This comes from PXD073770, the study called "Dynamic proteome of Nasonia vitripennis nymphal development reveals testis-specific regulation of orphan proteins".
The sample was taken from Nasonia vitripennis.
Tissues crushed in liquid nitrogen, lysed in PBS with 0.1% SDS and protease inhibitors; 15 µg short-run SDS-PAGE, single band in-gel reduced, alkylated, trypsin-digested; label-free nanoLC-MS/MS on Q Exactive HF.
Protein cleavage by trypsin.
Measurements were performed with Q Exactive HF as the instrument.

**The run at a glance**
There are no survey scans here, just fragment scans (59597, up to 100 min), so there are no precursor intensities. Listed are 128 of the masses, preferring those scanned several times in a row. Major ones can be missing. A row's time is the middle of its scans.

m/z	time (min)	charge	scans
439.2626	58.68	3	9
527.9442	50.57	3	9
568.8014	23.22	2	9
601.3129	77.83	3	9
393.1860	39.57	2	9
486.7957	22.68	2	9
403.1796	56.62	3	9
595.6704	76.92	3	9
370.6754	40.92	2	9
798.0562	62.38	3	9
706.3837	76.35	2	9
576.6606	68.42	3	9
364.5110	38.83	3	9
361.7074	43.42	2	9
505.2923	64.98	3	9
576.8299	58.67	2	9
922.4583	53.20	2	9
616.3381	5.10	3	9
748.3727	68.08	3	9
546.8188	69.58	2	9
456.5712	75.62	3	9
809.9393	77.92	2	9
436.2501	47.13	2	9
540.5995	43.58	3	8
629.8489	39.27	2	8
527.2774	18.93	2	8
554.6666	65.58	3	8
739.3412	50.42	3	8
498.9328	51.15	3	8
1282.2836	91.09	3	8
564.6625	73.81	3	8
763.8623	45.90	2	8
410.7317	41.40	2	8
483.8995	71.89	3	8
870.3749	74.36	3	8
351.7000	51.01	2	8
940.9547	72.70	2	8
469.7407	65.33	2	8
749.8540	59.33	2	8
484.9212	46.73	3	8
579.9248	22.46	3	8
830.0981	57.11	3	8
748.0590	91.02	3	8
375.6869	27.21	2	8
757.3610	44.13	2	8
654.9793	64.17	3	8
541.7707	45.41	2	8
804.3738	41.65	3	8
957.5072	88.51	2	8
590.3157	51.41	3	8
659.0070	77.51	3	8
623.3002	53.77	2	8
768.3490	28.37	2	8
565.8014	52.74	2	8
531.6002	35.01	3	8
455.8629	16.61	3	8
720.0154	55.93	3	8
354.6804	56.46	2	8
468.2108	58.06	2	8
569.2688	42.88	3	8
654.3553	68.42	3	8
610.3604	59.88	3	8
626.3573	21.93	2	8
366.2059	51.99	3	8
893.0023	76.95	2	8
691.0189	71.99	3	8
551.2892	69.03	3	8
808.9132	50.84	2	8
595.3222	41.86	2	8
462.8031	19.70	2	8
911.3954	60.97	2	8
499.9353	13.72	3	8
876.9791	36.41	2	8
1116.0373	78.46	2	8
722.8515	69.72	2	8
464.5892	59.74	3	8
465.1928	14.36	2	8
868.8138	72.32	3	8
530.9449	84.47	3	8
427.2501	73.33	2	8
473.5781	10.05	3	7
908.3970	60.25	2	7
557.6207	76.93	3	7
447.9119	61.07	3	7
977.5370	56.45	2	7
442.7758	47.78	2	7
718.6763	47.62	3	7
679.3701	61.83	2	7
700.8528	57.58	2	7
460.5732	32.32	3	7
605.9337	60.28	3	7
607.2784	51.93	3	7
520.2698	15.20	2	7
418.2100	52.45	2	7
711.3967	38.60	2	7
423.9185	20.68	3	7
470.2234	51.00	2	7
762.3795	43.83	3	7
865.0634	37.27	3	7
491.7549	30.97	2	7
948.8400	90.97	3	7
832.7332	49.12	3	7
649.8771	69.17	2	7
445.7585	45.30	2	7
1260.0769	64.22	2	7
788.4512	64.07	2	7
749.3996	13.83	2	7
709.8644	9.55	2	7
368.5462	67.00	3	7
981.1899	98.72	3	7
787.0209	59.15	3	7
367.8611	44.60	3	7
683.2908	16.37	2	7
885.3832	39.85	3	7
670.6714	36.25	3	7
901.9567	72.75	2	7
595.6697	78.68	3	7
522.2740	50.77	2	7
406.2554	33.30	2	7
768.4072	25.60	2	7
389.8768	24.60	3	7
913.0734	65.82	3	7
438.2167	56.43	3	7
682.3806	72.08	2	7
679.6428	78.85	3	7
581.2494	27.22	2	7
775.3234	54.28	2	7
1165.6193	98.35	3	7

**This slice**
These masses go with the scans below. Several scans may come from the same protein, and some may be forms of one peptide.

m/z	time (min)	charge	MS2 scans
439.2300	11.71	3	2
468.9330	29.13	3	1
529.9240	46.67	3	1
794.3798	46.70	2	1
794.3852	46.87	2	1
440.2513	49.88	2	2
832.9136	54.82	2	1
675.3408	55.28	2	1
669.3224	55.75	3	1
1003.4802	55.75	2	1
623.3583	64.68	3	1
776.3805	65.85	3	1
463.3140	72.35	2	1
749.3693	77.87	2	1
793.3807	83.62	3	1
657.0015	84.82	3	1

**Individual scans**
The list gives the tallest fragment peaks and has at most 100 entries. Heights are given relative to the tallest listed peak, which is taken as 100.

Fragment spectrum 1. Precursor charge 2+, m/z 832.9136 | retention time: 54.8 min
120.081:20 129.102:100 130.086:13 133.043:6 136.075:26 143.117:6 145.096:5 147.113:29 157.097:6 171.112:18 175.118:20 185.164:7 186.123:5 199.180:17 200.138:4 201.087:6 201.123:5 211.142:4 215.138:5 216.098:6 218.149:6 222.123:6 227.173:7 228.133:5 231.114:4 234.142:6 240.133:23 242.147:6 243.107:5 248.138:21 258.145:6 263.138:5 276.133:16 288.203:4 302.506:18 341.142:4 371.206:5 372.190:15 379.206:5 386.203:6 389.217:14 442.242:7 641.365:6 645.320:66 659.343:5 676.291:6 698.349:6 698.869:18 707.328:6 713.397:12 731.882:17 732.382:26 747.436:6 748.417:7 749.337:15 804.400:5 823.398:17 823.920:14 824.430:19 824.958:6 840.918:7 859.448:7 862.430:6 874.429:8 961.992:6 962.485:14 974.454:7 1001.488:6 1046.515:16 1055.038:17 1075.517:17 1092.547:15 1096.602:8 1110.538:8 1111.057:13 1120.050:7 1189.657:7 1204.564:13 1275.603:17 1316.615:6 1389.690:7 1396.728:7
Sequence: QFLAETDTLPQDASK with an M+1 precursor (99%)
Source protein: Integrator complex subunit 4 (A0A7M7T6W4)
Peak annotations: y1-H2O+ at 129.10, y6+ at 645.32, y1+ at 147.11, a2+ at 248.14, Imm-F at 120.08, y12+ at 1275.60, y10+ at 1075.52, precursor-H2O++ at 823.40, b2+ at 276.13, b3-NH3+ at 372.19, b3+ at 389.22, y1-NH3+ at 130.09, y11+ at 1204.56, y8+ at 859.45, b4-H2O+ at 442.24, y2+ at 234.14, b9-H2O+ at 1001.49, b3-H2O+ at 371.21, int(PQD) at 341.14

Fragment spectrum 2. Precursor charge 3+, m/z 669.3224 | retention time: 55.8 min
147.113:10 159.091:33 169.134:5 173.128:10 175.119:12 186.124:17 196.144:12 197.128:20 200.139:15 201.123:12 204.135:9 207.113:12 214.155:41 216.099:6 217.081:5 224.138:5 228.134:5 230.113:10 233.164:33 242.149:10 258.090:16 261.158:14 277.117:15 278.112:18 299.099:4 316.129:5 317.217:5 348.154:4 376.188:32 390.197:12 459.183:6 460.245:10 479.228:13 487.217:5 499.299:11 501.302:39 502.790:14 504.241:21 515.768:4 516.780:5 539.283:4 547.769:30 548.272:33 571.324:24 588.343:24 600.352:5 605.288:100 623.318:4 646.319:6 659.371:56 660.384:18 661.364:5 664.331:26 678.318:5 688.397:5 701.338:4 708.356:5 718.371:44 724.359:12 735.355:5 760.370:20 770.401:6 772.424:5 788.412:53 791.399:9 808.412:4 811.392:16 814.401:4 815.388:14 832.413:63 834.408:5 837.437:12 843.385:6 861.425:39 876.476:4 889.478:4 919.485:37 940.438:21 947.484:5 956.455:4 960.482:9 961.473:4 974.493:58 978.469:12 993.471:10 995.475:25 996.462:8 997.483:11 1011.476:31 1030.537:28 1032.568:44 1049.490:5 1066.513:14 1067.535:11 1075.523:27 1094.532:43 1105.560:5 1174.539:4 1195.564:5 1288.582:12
Sequence: GKYSEVFEAYNITNNEK (99%)
Source protein: Casein kinase II subunit alpha (A0A7M7QKY4)
Peak annotations: y5+ at 605.29, y7+ at 832.41, y6+ at 718.37, int(EVF) at 376.19, b9+ at 1011.48, b6+ at 664.33, y8+ at 995.48, y4+ at 504.24, b8+ at 940.44, b2+ at 186.12, b7+ at 811.39, y7-NH3+ at 815.39, y9+ at 1066.51, b11+ at 1288.58, y3+ at 390.20, y1+ at 147.11, b9-H2O+ at 993.47, b6-H2O+ at 646.32, int(TNNE) at 459.18, y10+ at 1195.56, y9-NH3+ at 1049.49, y4-NH3+ at 487.22, int(FEA) at 348.15, b10+ at 1174.54, y7-H2O+ at 814.40, b12++ at 701.34
Probable co-eluting peptide: LKDKTGEFIWEASPSLGK (3+), giving y2+ at 204.14, y3+ at 317.22, y5+ at 501.30, y7+ at 659.37, b7+ at 772.42, y8+ at 788.41, b8+ at 919.49, y9+ at 974.49, b9+ at 1032.57

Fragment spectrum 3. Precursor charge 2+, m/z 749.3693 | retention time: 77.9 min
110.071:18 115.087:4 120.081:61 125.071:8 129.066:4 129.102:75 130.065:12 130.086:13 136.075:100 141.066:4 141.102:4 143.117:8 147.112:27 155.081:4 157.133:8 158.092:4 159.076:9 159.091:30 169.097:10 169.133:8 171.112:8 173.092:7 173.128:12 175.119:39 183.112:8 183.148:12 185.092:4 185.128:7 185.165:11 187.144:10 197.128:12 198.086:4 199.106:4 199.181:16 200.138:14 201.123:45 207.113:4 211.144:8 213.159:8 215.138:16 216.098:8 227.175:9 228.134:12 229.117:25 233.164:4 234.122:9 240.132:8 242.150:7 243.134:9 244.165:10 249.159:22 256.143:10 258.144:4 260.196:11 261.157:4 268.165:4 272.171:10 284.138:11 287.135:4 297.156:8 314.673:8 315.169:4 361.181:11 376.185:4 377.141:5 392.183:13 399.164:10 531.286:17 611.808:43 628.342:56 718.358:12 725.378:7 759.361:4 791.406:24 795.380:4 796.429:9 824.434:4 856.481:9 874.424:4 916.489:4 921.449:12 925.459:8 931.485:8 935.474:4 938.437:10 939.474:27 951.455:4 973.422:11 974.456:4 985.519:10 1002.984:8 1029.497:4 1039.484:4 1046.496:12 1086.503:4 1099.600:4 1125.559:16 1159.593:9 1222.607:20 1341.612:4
Sequence: unassigned

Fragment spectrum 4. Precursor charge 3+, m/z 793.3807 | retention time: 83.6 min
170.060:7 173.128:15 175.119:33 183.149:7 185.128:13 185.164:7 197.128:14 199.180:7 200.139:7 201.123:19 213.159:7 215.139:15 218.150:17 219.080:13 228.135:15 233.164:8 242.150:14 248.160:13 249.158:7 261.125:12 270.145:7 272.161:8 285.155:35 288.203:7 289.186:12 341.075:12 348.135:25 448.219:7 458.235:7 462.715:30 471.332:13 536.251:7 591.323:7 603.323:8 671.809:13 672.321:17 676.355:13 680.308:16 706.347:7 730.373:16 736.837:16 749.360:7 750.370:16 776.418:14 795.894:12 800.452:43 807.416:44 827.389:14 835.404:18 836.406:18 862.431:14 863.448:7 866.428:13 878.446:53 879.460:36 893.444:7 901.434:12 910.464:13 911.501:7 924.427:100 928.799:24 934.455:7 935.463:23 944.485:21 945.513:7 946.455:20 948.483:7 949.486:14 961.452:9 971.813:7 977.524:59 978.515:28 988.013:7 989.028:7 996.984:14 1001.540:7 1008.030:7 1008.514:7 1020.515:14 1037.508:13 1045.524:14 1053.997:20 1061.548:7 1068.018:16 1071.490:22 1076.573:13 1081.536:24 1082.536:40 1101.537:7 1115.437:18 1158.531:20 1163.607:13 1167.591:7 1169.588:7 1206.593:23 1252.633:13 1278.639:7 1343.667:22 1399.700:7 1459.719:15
Sequence: TGINTC[Carbamidomethyl]GAFIHGLEDEFLEVR (65%) or none of these (35%)
Source protein: Integrator complex subunit 4 (A0A7M7T6W4), if the peptide is right
Peak annotations: y1+ at 175.12, y10+ at 1206.59, y11+ at 1343.67, y18++ at 1054.00, y16++ at 946.46, y11++ at 672.32, y17++ at 996.98, y15++ at 866.43, b3+ at 272.16, y19-H2O++ at 1101.54

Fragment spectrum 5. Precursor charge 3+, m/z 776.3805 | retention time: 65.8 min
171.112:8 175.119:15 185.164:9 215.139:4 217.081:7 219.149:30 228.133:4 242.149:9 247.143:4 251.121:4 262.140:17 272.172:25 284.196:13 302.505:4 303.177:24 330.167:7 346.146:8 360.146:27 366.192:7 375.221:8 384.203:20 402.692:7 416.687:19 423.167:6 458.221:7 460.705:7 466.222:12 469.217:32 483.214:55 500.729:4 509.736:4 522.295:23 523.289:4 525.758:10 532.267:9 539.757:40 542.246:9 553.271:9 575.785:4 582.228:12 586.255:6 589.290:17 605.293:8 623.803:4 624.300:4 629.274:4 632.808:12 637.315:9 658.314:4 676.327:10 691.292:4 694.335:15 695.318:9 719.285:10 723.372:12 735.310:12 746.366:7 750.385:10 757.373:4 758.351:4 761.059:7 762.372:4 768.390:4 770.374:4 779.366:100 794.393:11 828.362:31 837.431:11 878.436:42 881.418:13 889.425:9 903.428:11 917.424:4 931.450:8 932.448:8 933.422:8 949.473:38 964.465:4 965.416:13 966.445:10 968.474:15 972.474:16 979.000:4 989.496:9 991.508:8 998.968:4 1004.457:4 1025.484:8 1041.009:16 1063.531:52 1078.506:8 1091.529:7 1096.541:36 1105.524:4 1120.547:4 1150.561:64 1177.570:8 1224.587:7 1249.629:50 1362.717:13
Sequence: FVHSDNQHLVSPESLDFLDK (99%)
Source protein: Casein kinase II subunit alpha (A0A7M7QKY4)
Peak annotations: y10+ at 1150.56, b8++ at 483.21, y9+ at 1063.53, y11+ at 1249.63, b9++ at 539.76, b7+ at 828.36, a2+ at 219.15, y4+ at 522.30, b3+ at 384.20, b10++ at 589.29, y2+ at 262.14, y17++ at 972.47, y18++ at 1041.01, y18+++ at 694.34, b8+ at 965.42, y12+ at 1362.72, b11++ at 632.81, y7+ at 837.43, b16++ at 903.43, y13++ at 750.39, y5+ at 637.32, y9++ at 532.27, int(PESLD) at 542.25, b9+ at 1078.51, y3+ at 375.22, b10+ at 1177.57, int(ES) at 217.08, int(ESL) at 330.17, b3-H2O+ at 366.19, b5+ at 586.26, b11-NH3++ at 624.30, b11-H2O++ at 623.80, precursor-H2O+++ at 770.37, y10++ at 575.79, b2+ at 247.14

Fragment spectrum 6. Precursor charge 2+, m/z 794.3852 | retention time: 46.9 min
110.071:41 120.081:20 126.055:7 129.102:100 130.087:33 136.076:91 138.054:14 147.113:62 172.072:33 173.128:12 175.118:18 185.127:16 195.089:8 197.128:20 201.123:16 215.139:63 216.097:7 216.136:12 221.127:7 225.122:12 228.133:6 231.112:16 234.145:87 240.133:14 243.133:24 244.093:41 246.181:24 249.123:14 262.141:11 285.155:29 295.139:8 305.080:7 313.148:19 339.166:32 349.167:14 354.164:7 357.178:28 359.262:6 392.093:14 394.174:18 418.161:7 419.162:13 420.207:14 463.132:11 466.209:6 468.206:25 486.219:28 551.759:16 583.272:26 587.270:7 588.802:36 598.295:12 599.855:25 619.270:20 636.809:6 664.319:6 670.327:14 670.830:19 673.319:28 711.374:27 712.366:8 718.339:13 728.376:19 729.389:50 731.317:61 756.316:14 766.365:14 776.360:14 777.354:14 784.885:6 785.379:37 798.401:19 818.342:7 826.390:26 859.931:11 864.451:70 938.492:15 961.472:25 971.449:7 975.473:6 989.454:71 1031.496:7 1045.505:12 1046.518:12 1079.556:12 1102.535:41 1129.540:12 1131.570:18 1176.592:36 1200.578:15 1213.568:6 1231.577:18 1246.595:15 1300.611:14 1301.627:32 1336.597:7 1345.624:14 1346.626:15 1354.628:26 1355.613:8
Sequence: ELNELYDKYADSK (90%)
Source protein: Glutathione peroxidase (100677983, A0A7M7HDW6)
Peak annotations: y1-H2O+ at 129.10, Imm-Y at 136.08, y2+ at 234.15, y8+ at 989.45, a2+ at 215.14, y1+ at 147.11, y9+ at 1102.54, precursor-H2O++ at 785.38, y1-NH3+ at 130.09, b3-H2O+ at 339.17, b3+ at 357.18, y11++ at 673.32, b4+ at 486.22, y6+ at 711.37, y5+ at 583.27, b11+ at 1354.63, y7+ at 826.39, b4-H2O+ at 468.21, b2+ at 243.13, y10+ at 1231.58, y11+ M+1 at 1346.63, y4+ at 420.21, y11+ at 1345.62, y3+ at 349.17, b2-H2O+ at 225.12, y2-H2O+ at 216.14, b11-H2O+ at 1336.60, y8-H2O+ at 971.45, y11-H2O++ at 664.32, y10-H2O+ at 1213.57

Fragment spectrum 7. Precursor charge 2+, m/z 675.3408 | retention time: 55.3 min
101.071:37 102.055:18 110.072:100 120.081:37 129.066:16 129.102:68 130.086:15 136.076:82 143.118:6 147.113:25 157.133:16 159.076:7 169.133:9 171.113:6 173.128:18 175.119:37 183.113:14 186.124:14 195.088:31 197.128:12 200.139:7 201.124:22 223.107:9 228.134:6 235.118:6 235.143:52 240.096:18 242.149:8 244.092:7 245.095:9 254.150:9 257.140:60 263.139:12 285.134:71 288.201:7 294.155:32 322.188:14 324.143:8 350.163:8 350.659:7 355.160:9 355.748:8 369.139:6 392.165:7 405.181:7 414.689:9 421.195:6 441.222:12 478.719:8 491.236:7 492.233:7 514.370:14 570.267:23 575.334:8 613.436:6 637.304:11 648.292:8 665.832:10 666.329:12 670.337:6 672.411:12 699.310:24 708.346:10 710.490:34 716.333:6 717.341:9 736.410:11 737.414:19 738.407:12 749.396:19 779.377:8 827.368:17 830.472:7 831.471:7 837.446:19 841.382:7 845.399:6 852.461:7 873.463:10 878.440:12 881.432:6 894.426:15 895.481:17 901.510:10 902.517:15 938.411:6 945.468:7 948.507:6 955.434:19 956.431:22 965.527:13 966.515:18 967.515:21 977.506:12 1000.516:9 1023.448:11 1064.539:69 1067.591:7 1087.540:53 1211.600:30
Sequence: YVSYGETVLYR (90%)
Source protein: Carboxypeptidase Q (A0A7M7Q179)
Peak annotations: Imm-Y at 136.08, y9+ at 1087.54, a2+ at 235.14, y1+ at 175.12, b6+ at 699.31, y7+ at 837.45, Imm-E at 102.06, precursor-H2O++ at 666.33, b2+ at 263.14, y8+ at 1000.52
Probable co-eluting peptide: HFSVEGQLEFR (2+), giving b2+ at 285.13, y2+ at 322.19, y6+ at 749.40, y7+ at 878.44, y8+ at 977.51, y9+ at 1064.54, y10+ at 1211.60

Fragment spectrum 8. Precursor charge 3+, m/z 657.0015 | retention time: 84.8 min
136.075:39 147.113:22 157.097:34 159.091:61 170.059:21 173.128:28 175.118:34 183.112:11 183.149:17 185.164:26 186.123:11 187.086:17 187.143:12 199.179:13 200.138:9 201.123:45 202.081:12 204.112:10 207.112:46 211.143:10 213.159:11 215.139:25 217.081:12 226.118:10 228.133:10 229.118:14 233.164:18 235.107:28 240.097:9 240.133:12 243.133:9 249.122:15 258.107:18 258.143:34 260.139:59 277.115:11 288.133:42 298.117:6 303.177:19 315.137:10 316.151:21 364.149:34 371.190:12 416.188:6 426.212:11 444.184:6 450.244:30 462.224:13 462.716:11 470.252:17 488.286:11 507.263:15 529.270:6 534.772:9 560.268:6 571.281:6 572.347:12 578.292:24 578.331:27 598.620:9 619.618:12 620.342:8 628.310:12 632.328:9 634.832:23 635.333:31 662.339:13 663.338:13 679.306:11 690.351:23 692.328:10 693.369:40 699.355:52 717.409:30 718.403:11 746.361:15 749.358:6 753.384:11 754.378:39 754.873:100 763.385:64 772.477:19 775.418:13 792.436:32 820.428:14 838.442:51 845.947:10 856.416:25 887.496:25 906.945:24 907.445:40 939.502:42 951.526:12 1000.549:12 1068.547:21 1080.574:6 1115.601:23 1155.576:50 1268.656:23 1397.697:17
Sequence: GVTWQELSEFVDKFGAR (99%)
Source protein: Carboxypeptidase Q (A0A7M7Q179)
Peak annotations: y13-NH3++ at 754.87, y13++ at 763.39, Imm-W at 159.09, int(TW-CO) at 260.14, y12++ at 699.36, y10+ at 1155.58, int(VT) at 201.12, y8+ at 939.50, int(TW) at 288.13, y15++ M+1 at 907.45, y6+ at 693.37, y13-H2O++ at 754.38, y1+ at 175.12, b2+ at 157.10, int(SEF) at 364.15, b3+ at 258.14, y7+ at 792.44, y11++ M+1 at 635.33, y4+ at 450.24, int(VT-CO) at 173.13, y14++ at 856.42, int(EL-CO) at 215.14, y15++ at 906.95, y10++ at 578.29, y11++ at 634.83, y11+ at 1268.66, y12-H2O++ at 690.35, y9+ at 1068.55, y3+ at 303.18, int(QE) at 258.11, y8++ at 470.25, y12+ at 1397.70, int(EF-CO) at 249.12, int(QEL) at 371.19, b3-H2O+ at 240.13, int(SE) at 217.08, b4-H2O+ at 426.21, int(VT-H2O) at 183.11, int(EF) at 277.12, y9++ at 534.77, int(QE-H2O) at 240.10, int(EL) at 243.13, int(WQE) at 444.18, y14+++ at 571.28

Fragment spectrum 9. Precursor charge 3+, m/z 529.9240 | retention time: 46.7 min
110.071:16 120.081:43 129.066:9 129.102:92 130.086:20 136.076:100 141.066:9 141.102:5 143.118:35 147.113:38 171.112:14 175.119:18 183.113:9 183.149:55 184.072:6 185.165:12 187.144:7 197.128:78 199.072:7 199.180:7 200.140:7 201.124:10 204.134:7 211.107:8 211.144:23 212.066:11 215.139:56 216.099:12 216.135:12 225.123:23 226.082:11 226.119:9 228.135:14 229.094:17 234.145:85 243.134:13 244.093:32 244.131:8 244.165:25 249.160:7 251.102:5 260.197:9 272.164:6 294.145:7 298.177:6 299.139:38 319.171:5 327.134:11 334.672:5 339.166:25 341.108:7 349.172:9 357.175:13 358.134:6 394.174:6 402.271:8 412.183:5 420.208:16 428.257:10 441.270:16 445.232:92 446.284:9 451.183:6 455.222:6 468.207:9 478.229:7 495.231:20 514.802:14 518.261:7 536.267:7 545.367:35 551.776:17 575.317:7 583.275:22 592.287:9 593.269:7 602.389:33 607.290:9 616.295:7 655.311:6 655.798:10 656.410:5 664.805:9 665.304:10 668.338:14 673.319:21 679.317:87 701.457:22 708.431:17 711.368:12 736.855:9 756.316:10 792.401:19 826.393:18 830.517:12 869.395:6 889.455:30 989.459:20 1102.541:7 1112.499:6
The same neutral mass as scan 6, at another charge and at about the same time. Shared peaks include that scan's y3+, y4+, y5+, y6+, y7+, y8+, y9+ and y11++.
Sequence: ELNELYDKYADSK (99%)
Source protein: Glutathione peroxidase (100677983, A0A7M7HDW6)
Peak annotations: Imm-Y at 136.08, y1-H2O+ at 129.10, y2+ at 234.15, a2+ at 215.14, y1+ at 147.11, b3-H2O+ at 339.17, b2-H2O+ at 225.12, y5+ at 583.28, y11++ at 673.32, y1-NH3+ at 130.09, y8+ at 989.46, y8++ at 495.23, y7+ at 826.39, y9++ at 551.78, y4+ at 420.21, b2+ at 243.13, b3+ at 357.18, y2-H2O+ at 216.14, y6+ at 711.37, y11-NH3++ M+1 at 665.30, y10-H2O++ at 607.29, y3+ at 349.17, b4-H2O+ at 468.21, y11-NH3++ at 664.81, y9+ at 1102.54, y10++ at 616.30, int(DKYA) at 478.23
Probable co-eluting peptide: GIPISC[Carbamidomethyl]ISGR (2+), giving b2+ at 171.11, y1+ at 175.12, y3+ at 319.17, y5+ at 592.29, y6+ at 679.32, y7+ at 792.40, y8+ at 889.46

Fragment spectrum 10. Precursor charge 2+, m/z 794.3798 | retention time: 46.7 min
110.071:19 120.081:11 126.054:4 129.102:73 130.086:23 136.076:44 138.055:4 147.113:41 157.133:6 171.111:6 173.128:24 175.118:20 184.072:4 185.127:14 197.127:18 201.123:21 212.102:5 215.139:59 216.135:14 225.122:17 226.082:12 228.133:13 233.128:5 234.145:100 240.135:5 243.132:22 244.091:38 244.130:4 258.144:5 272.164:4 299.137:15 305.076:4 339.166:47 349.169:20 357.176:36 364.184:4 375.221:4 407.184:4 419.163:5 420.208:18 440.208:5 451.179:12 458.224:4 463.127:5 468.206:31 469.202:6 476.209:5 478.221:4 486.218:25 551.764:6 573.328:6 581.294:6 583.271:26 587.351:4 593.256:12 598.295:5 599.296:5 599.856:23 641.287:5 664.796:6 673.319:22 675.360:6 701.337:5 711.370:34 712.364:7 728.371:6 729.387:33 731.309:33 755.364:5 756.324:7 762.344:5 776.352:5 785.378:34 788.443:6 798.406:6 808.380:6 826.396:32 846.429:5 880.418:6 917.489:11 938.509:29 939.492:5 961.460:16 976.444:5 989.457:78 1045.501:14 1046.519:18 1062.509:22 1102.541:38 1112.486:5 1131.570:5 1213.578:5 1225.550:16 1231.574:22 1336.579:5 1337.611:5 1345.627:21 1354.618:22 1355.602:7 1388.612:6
Same neutral mass as scan 9, at another charge and at about the same time. Shared peaks include scan 9's y3+, y4+, y5+, y6+, y7+, y8+, y9+ and y11++.
Sequence: ELNELYDKYADSK (99%)
Source protein: Glutathione peroxidase (100677983, A0A7M7HDW6)
Peak annotations: y2+ at 234.15, y8+ at 989.46, y1-H2O+ at 129.10, a2+ at 215.14, b3-H2O+ at 339.17, Imm-Y at 136.08, y1+ at 147.11, y9+ at 1102.54, int(NE) at 244.09, b3+ at 357.18, precursor-H2O++ at 785.38, y6+ at 711.37, y7+ at 826.40, b4-H2O+ at 468.21, y5+ at 583.27, b4+ at 486.22, y1-NH3+ at 130.09, y11++ at 673.32, y10+ at 1231.57, b11+ at 1354.62, b2+ at 243.13, y11+ at 1345.63, y3+ at 349.17, y4+ at 420.21, b2-H2O+ at 225.12, y2-H2O+ at 216.14, int(LN) at 228.13, int(NE-H2O) at 226.08, y7-H2O+ at 808.38, b5-H2O+ at 581.29, y11-NH3++ at 664.80, b5+ at 599.30, y10-H2O+ at 1213.58, a4+ at 458.22, int(DK) at 244.13

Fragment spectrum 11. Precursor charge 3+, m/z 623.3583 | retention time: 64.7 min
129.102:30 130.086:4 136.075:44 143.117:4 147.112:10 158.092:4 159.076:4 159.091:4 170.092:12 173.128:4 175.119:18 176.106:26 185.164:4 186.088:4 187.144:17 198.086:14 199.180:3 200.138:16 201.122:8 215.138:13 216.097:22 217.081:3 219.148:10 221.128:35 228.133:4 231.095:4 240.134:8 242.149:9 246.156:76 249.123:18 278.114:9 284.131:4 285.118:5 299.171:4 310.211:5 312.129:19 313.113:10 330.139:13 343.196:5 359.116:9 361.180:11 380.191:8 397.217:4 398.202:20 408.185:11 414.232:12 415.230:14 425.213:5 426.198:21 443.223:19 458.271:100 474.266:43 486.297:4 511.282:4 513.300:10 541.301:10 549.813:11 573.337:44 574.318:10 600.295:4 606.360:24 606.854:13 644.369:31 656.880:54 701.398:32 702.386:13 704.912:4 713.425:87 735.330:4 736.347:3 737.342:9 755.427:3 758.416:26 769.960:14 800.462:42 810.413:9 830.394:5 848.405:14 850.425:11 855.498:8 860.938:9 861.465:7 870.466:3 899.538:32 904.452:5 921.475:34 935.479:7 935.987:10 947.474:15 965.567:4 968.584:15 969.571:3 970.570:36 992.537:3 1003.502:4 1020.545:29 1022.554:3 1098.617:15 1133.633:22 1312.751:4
Sequence: GGTNIITLQAVVKDPVSR (99%)
Source protein: Casein kinase II subunit alpha (A0A7M7QKY4)
Peak annotations: y4+ at 458.27, y13++ at 713.43, y12++ at 656.88, y7+ at 800.46, y9+ at 970.57, y4-NH3++ at 221.13, y8+ at 899.54, y6+ at 701.40, y11++ at 606.36, b3+ at 216.10, b5-NH3+ at 426.20, b5+ at 443.22, b4-H2O+ at 312.13, y1+ at 175.12, int(IT-CO) at 187.14, int(NI-CO) at 200.14, y10+ at 1098.62, a5+ at 415.23, b3-H2O+ at 198.09, y14++ at 769.96, int(IT) at 215.14, b4+ at 330.14, int(TLQA) at 414.23, y10++ at 549.81, b4-NH3+ at 313.11, y10-NH3++ at 541.30, int(LQ) at 242.15, b5-H2O+ at 425.21, int(TLQ) at 343.20, y12+ at 1312.75, y1-NH3+ at 158.09, int(QAV) at 299.17, y13-NH3++ at 704.91, int(GT) at 159.08, int(NI) at 228.13
Probable co-eluting peptide: FTDDQKIVYNAVLDAR (3+), giving y2+ at 246.16, b2+ at 249.12, y3+ at 361.18, y4+ at 474.27, y5+ at 573.34, y6+ at 644.37, b6+ at 735.33, y7+ at 758.42, y8+ at 921.48, b8+ at 947.47, y9+ at 1020.55, y10+ at 1133.63

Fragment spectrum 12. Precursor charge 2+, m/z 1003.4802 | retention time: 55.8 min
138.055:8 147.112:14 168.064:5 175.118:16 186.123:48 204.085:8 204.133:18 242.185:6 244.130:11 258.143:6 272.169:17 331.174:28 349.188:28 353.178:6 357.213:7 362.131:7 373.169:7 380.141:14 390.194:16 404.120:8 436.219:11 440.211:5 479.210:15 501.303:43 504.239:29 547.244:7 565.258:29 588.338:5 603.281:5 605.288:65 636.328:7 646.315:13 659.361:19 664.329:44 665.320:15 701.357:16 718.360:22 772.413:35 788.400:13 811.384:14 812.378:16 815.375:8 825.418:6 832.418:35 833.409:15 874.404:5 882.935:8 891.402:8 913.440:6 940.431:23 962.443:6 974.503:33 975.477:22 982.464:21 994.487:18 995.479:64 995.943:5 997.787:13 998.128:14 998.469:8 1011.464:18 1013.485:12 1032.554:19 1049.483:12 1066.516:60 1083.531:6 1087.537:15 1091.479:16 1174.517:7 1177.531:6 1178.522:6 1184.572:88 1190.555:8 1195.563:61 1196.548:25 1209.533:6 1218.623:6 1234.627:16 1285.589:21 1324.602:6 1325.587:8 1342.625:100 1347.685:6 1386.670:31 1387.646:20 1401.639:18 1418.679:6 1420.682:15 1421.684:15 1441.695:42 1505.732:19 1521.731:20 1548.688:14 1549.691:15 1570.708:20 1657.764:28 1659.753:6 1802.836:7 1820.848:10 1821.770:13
The same neutral mass as scan 2, in a different charge state and at about the same time. Shared peaks include that scan's y3+, y4+, y5+, y6+, y7+, y8+, y9+ and y10+.
Sequence: GKYSEVFEAYNITNNEK (99%)
Source protein: Casein kinase II subunit alpha (A0A7M7QKY4)
Peak annotations: y11+ at 1342.63, y5+ at 605.29, y8+ at 995.48, y10+ at 1195.56, y9+ at 1066.52, b2+ at 186.12, b6+ at 664.33, y12+ at 1441.70, y7+ at 832.42, y4+ at 504.24, b5+ at 565.26, y14+ at 1657.76, b3+ at 349.19, b3-H2O+ at 331.17, b8+ at 940.43, y6+ at 718.36, y13+ at 1570.71, precursor-H2O++ at 994.49, b9+ at 1011.46, y6-NH3+ at 701.36, y3+ at 390.19, int(YSEV) at 479.21, y1+ at 147.11, b7+ at 811.38, b6-H2O+ at 646.32, y9-NH3+ at 1049.48, b4+ at 436.22, y15+ at 1820.85, y7-NH3+ at 815.38, y11-NH3+ at 1325.59, b5-H2O+ at 547.24, y15-H2O+ at 1802.84, y3-NH3+ at 373.17, y10-NH3+ at 1178.52, y10-H2O+ at 1177.53, y2-H2O+ at 258.14, y11-H2O+ at 1324.60

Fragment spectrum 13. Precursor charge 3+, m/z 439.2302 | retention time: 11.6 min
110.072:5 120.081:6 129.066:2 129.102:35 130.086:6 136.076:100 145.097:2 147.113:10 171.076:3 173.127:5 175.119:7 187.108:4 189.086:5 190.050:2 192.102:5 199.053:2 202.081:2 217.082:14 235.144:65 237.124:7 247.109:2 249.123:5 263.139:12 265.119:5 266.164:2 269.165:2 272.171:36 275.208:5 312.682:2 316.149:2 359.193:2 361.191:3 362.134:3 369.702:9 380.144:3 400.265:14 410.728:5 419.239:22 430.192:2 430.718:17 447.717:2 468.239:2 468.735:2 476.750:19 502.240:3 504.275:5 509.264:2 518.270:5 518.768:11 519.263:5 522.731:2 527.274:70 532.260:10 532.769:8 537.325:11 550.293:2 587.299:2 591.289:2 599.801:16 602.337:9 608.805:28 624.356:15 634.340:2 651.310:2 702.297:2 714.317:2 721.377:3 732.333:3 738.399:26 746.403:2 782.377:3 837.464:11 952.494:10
Sequence: VYTDVNSHKPR (99%)
Source protein: Casein kinase II subunit alpha (A0A7M7QKY4)
Peak annotations: Imm-Y at 136.08, y9++ at 527.27, a2+ at 235.14, y2+ at 272.17, y10++ at 608.81, y6+ at 738.40, y7++ at 419.24, y8++ at 476.75, y10-H2O++ at 599.80, y5+ at 624.36, int(TD) at 217.08, y3+ at 400.27, b2+ at 263.14, y4+ at 537.33, y7+ at 837.46, y8+ at 952.49, y6++ at 369.70, y1+ at 175.12, int(YT-CO) at 237.12, y9-H2O++ at 518.27, int(TD-CO) at 189.09, Imm-H at 110.07, y7-NH3++ at 410.73, int(YT) at 265.12, int(YTD-H2O) at 362.13, y6-NH3+ at 721.38, int(YTD) at 380.14, y6-NH3++ at 361.19, y5++ at 312.68, int(YT-H2O) at 247.11, y4++ at 269.17, y8-NH3++ at 468.24, int(NS) at 202.08, int(TDVN) at 430.19, int(TDV) at 316.15

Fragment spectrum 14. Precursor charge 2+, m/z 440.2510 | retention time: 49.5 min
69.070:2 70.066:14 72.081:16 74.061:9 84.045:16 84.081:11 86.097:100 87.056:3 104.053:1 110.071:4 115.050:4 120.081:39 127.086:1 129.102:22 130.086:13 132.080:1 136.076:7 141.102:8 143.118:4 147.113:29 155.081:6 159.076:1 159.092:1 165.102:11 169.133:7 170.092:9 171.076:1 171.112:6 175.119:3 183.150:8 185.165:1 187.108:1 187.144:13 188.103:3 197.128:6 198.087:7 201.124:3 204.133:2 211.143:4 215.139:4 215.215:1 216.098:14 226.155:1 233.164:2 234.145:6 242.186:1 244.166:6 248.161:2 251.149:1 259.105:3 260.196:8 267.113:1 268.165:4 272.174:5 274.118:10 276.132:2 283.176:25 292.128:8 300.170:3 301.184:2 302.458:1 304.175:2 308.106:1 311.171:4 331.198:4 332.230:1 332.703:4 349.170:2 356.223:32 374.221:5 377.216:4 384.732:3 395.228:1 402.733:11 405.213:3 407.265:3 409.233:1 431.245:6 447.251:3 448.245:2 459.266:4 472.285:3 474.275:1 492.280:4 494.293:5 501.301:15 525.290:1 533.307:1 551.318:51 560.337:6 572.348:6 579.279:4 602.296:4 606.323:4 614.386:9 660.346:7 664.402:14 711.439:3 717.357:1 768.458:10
Sequence: GGTLGSFIK (99%)
Source protein: Glutathione peroxidase (100677983, A0A7M7HDW6)
Peak annotations: Imm-L/I at 86.10, y5+ at 551.32, Imm-F at 120.08, y1+ at 147.11, y1-H2O+ at 129.10, b3+ at 216.10, y6+ at 664.40, int(TL-CO) at 187.14, y1-NH3+ at 130.09, y8-H2O++ at 402.73, Imm-K-NH3 at 84.08, int(GSF-H2O) at 274.12, Imm-T at 74.06, y2+ at 260.20, int(GSF) at 292.13, b3-H2O+ at 198.09, int(TL-H2O) at 197.13, precursor-H2O++ at 431.25, int(LG) at 171.11, y4+ at 494.29, y7-H2O++ at 374.22, int(TL) at 215.14, b2+ at 115.05, y6++ at 332.70, b4-H2O+ at 311.17, b7-H2O+ at 602.30, int(LG-CO) at 143.12, y3+ at 407.27, a3+ at 188.10, a2+ at 87.06, int(LGSF) at 405.21, y5-H2O+ at 533.31, int(GT) at 159.08, y2-H2O+ at 242.19

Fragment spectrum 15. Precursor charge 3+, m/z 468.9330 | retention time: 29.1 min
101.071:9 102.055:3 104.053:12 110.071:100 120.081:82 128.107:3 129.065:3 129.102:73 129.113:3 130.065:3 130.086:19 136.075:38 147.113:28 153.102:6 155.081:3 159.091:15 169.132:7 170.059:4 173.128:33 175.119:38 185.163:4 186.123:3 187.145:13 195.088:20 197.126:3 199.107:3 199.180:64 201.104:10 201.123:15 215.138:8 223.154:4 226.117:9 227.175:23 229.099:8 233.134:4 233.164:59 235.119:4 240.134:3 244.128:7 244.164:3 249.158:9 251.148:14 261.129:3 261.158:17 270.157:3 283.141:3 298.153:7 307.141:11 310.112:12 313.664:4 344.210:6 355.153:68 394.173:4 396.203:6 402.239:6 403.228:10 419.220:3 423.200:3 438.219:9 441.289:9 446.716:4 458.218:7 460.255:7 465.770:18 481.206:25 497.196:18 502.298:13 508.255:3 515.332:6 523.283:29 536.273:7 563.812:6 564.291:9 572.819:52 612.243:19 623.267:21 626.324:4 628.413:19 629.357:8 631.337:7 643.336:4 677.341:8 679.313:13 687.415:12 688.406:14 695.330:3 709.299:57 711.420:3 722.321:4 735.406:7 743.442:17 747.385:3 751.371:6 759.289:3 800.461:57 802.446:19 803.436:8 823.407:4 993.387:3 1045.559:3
Sequence: FIVDKDGKVVER (99%)
Source protein: Glutathione peroxidase (100677983, A0A7M7HDW6)
Peak annotations: Imm-F at 120.08, a2+ at 233.16, y10++ at 572.82, y1+ at 175.12, y9++ at 523.28, y7+ at 802.45, y8++ at 465.77, b2+ at 261.16, y4+ at 502.30, y6+ at 687.42, y3+ at 403.23, y11++ at 629.36, y10-H2O++ at 563.81, y6++ at 344.21, Imm-E at 102.06, y9+ at 1045.56, Imm-R at 129.11
Probable co-eluting peptide: ILPMSSC[Carbamidomethyl]K (2+), giving y1+ at 147.11, b2+ at 227.18, y2+ at 307.14, y3+ at 394.17, y4+ at 481.21, y5+ at 612.24, y6+ at 709.30

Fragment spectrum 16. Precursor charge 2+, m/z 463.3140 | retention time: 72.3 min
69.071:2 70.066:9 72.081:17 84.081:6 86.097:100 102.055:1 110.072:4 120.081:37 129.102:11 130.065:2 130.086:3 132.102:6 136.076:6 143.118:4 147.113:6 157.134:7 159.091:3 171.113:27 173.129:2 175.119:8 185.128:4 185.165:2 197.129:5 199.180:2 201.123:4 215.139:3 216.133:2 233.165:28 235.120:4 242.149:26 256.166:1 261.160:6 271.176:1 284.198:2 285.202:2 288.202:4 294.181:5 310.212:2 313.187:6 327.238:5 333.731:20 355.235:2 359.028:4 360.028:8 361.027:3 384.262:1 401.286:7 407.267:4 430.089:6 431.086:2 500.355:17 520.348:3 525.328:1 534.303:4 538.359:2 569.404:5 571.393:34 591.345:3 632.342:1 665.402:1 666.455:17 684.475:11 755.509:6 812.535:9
Sequence: LGALAVLIR (99%)
Source protein: Carboxypeptidase Q (A0A7M7Q179)
Peak annotations: Imm-L/I at 86.10, y5+ at 571.39, b2+ at 171.11, b3+ at 242.15, Imm-V at 72.08, y4+ at 500.36, y6+ at 684.48, y8+ at 812.54, y1+ at 175.12, y3+ at 401.29, int(AL-CO) at 157.13, int(GALA) at 313.19, y7+ at 755.51, a4+ at 327.24, a2+ at 143.12, y2+ at 288.20, int(AL) at 185.13, int(LAV) at 284.20, b4+ at 355.24, y2-NH3+ at 271.18, int(ALA) at 256.17, y3-NH3+ at 384.26

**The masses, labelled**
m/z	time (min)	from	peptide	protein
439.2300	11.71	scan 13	VYTDVNSHKPR	Casein kinase II subunit alpha (A0A7M7QKY4)
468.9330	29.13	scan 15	FIVDKDGKVVER	Glutathione peroxidase (A0A7M7HDW6)
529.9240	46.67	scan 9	ELNELYDKYADSK	Glutathione peroxidase (A0A7M7HDW6)
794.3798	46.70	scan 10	ELNELYDKYADSK	Glutathione peroxidase (A0A7M7HDW6)
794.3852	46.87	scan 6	ELNELYDKYADSK	Glutathione peroxidase (A0A7M7HDW6)
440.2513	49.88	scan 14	GGTLGSFIK	Glutathione peroxidase (A0A7M7HDW6)
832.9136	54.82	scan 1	QFLAETDTLPQDASK with an M+1 precursor	Integrator complex subunit 4 (A0A7M7T6W4)
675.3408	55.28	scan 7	YVSYGETVLYR	Carboxypeptidase Q (A0A7M7Q179)
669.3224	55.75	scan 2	GKYSEVFEAYNITNNEK	Casein kinase II subunit alpha (A0A7M7QKY4)
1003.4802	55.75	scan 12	GKYSEVFEAYNITNNEK	Casein kinase II subunit alpha (A0A7M7QKY4)
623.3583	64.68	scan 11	GGTNIITLQAVVKDPVSR	Casein kinase II subunit alpha (A0A7M7QKY4)
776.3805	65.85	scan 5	FVHSDNQHLVSPESLDFLDK	Casein kinase II subunit alpha (A0A7M7QKY4)
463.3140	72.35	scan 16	LGALAVLIR	Carboxypeptidase Q (A0A7M7Q179)
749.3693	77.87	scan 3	unknown	-
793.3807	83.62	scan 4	TGINTC[Carbamidomethyl]GAFIHGLEDEFLEVR (uncertain)	Integrator complex subunit 4 (A0A7M7T6W4), if the peptide is right
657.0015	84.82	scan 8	GVTWQELSEFVDKFGAR	Carboxypeptidase Q (A0A7M7Q179)

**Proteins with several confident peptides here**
- Scans 2, 5, 11, 12 and 13: 4 peptides of Casein kinase II subunit alpha (A0A7M7QKY4). These scans cover residues 9-19, 46-62, 88-105 and 282-301 of its 420 residues.
- Scans 6, 9, 10, 14 and 15: 3 peptides of Glutathione peroxidase (100677983, A0A7M7HDW6). These scans cover residues 80-92, 151-159 and 165-176 of its 194 residues.
- Scans 7, 8 and 16: 3 peptides of Carboxypeptidase Q (A0A7M7Q179). These scans cover residues 361-377, 477-487 and 497-505 of its 784 residues.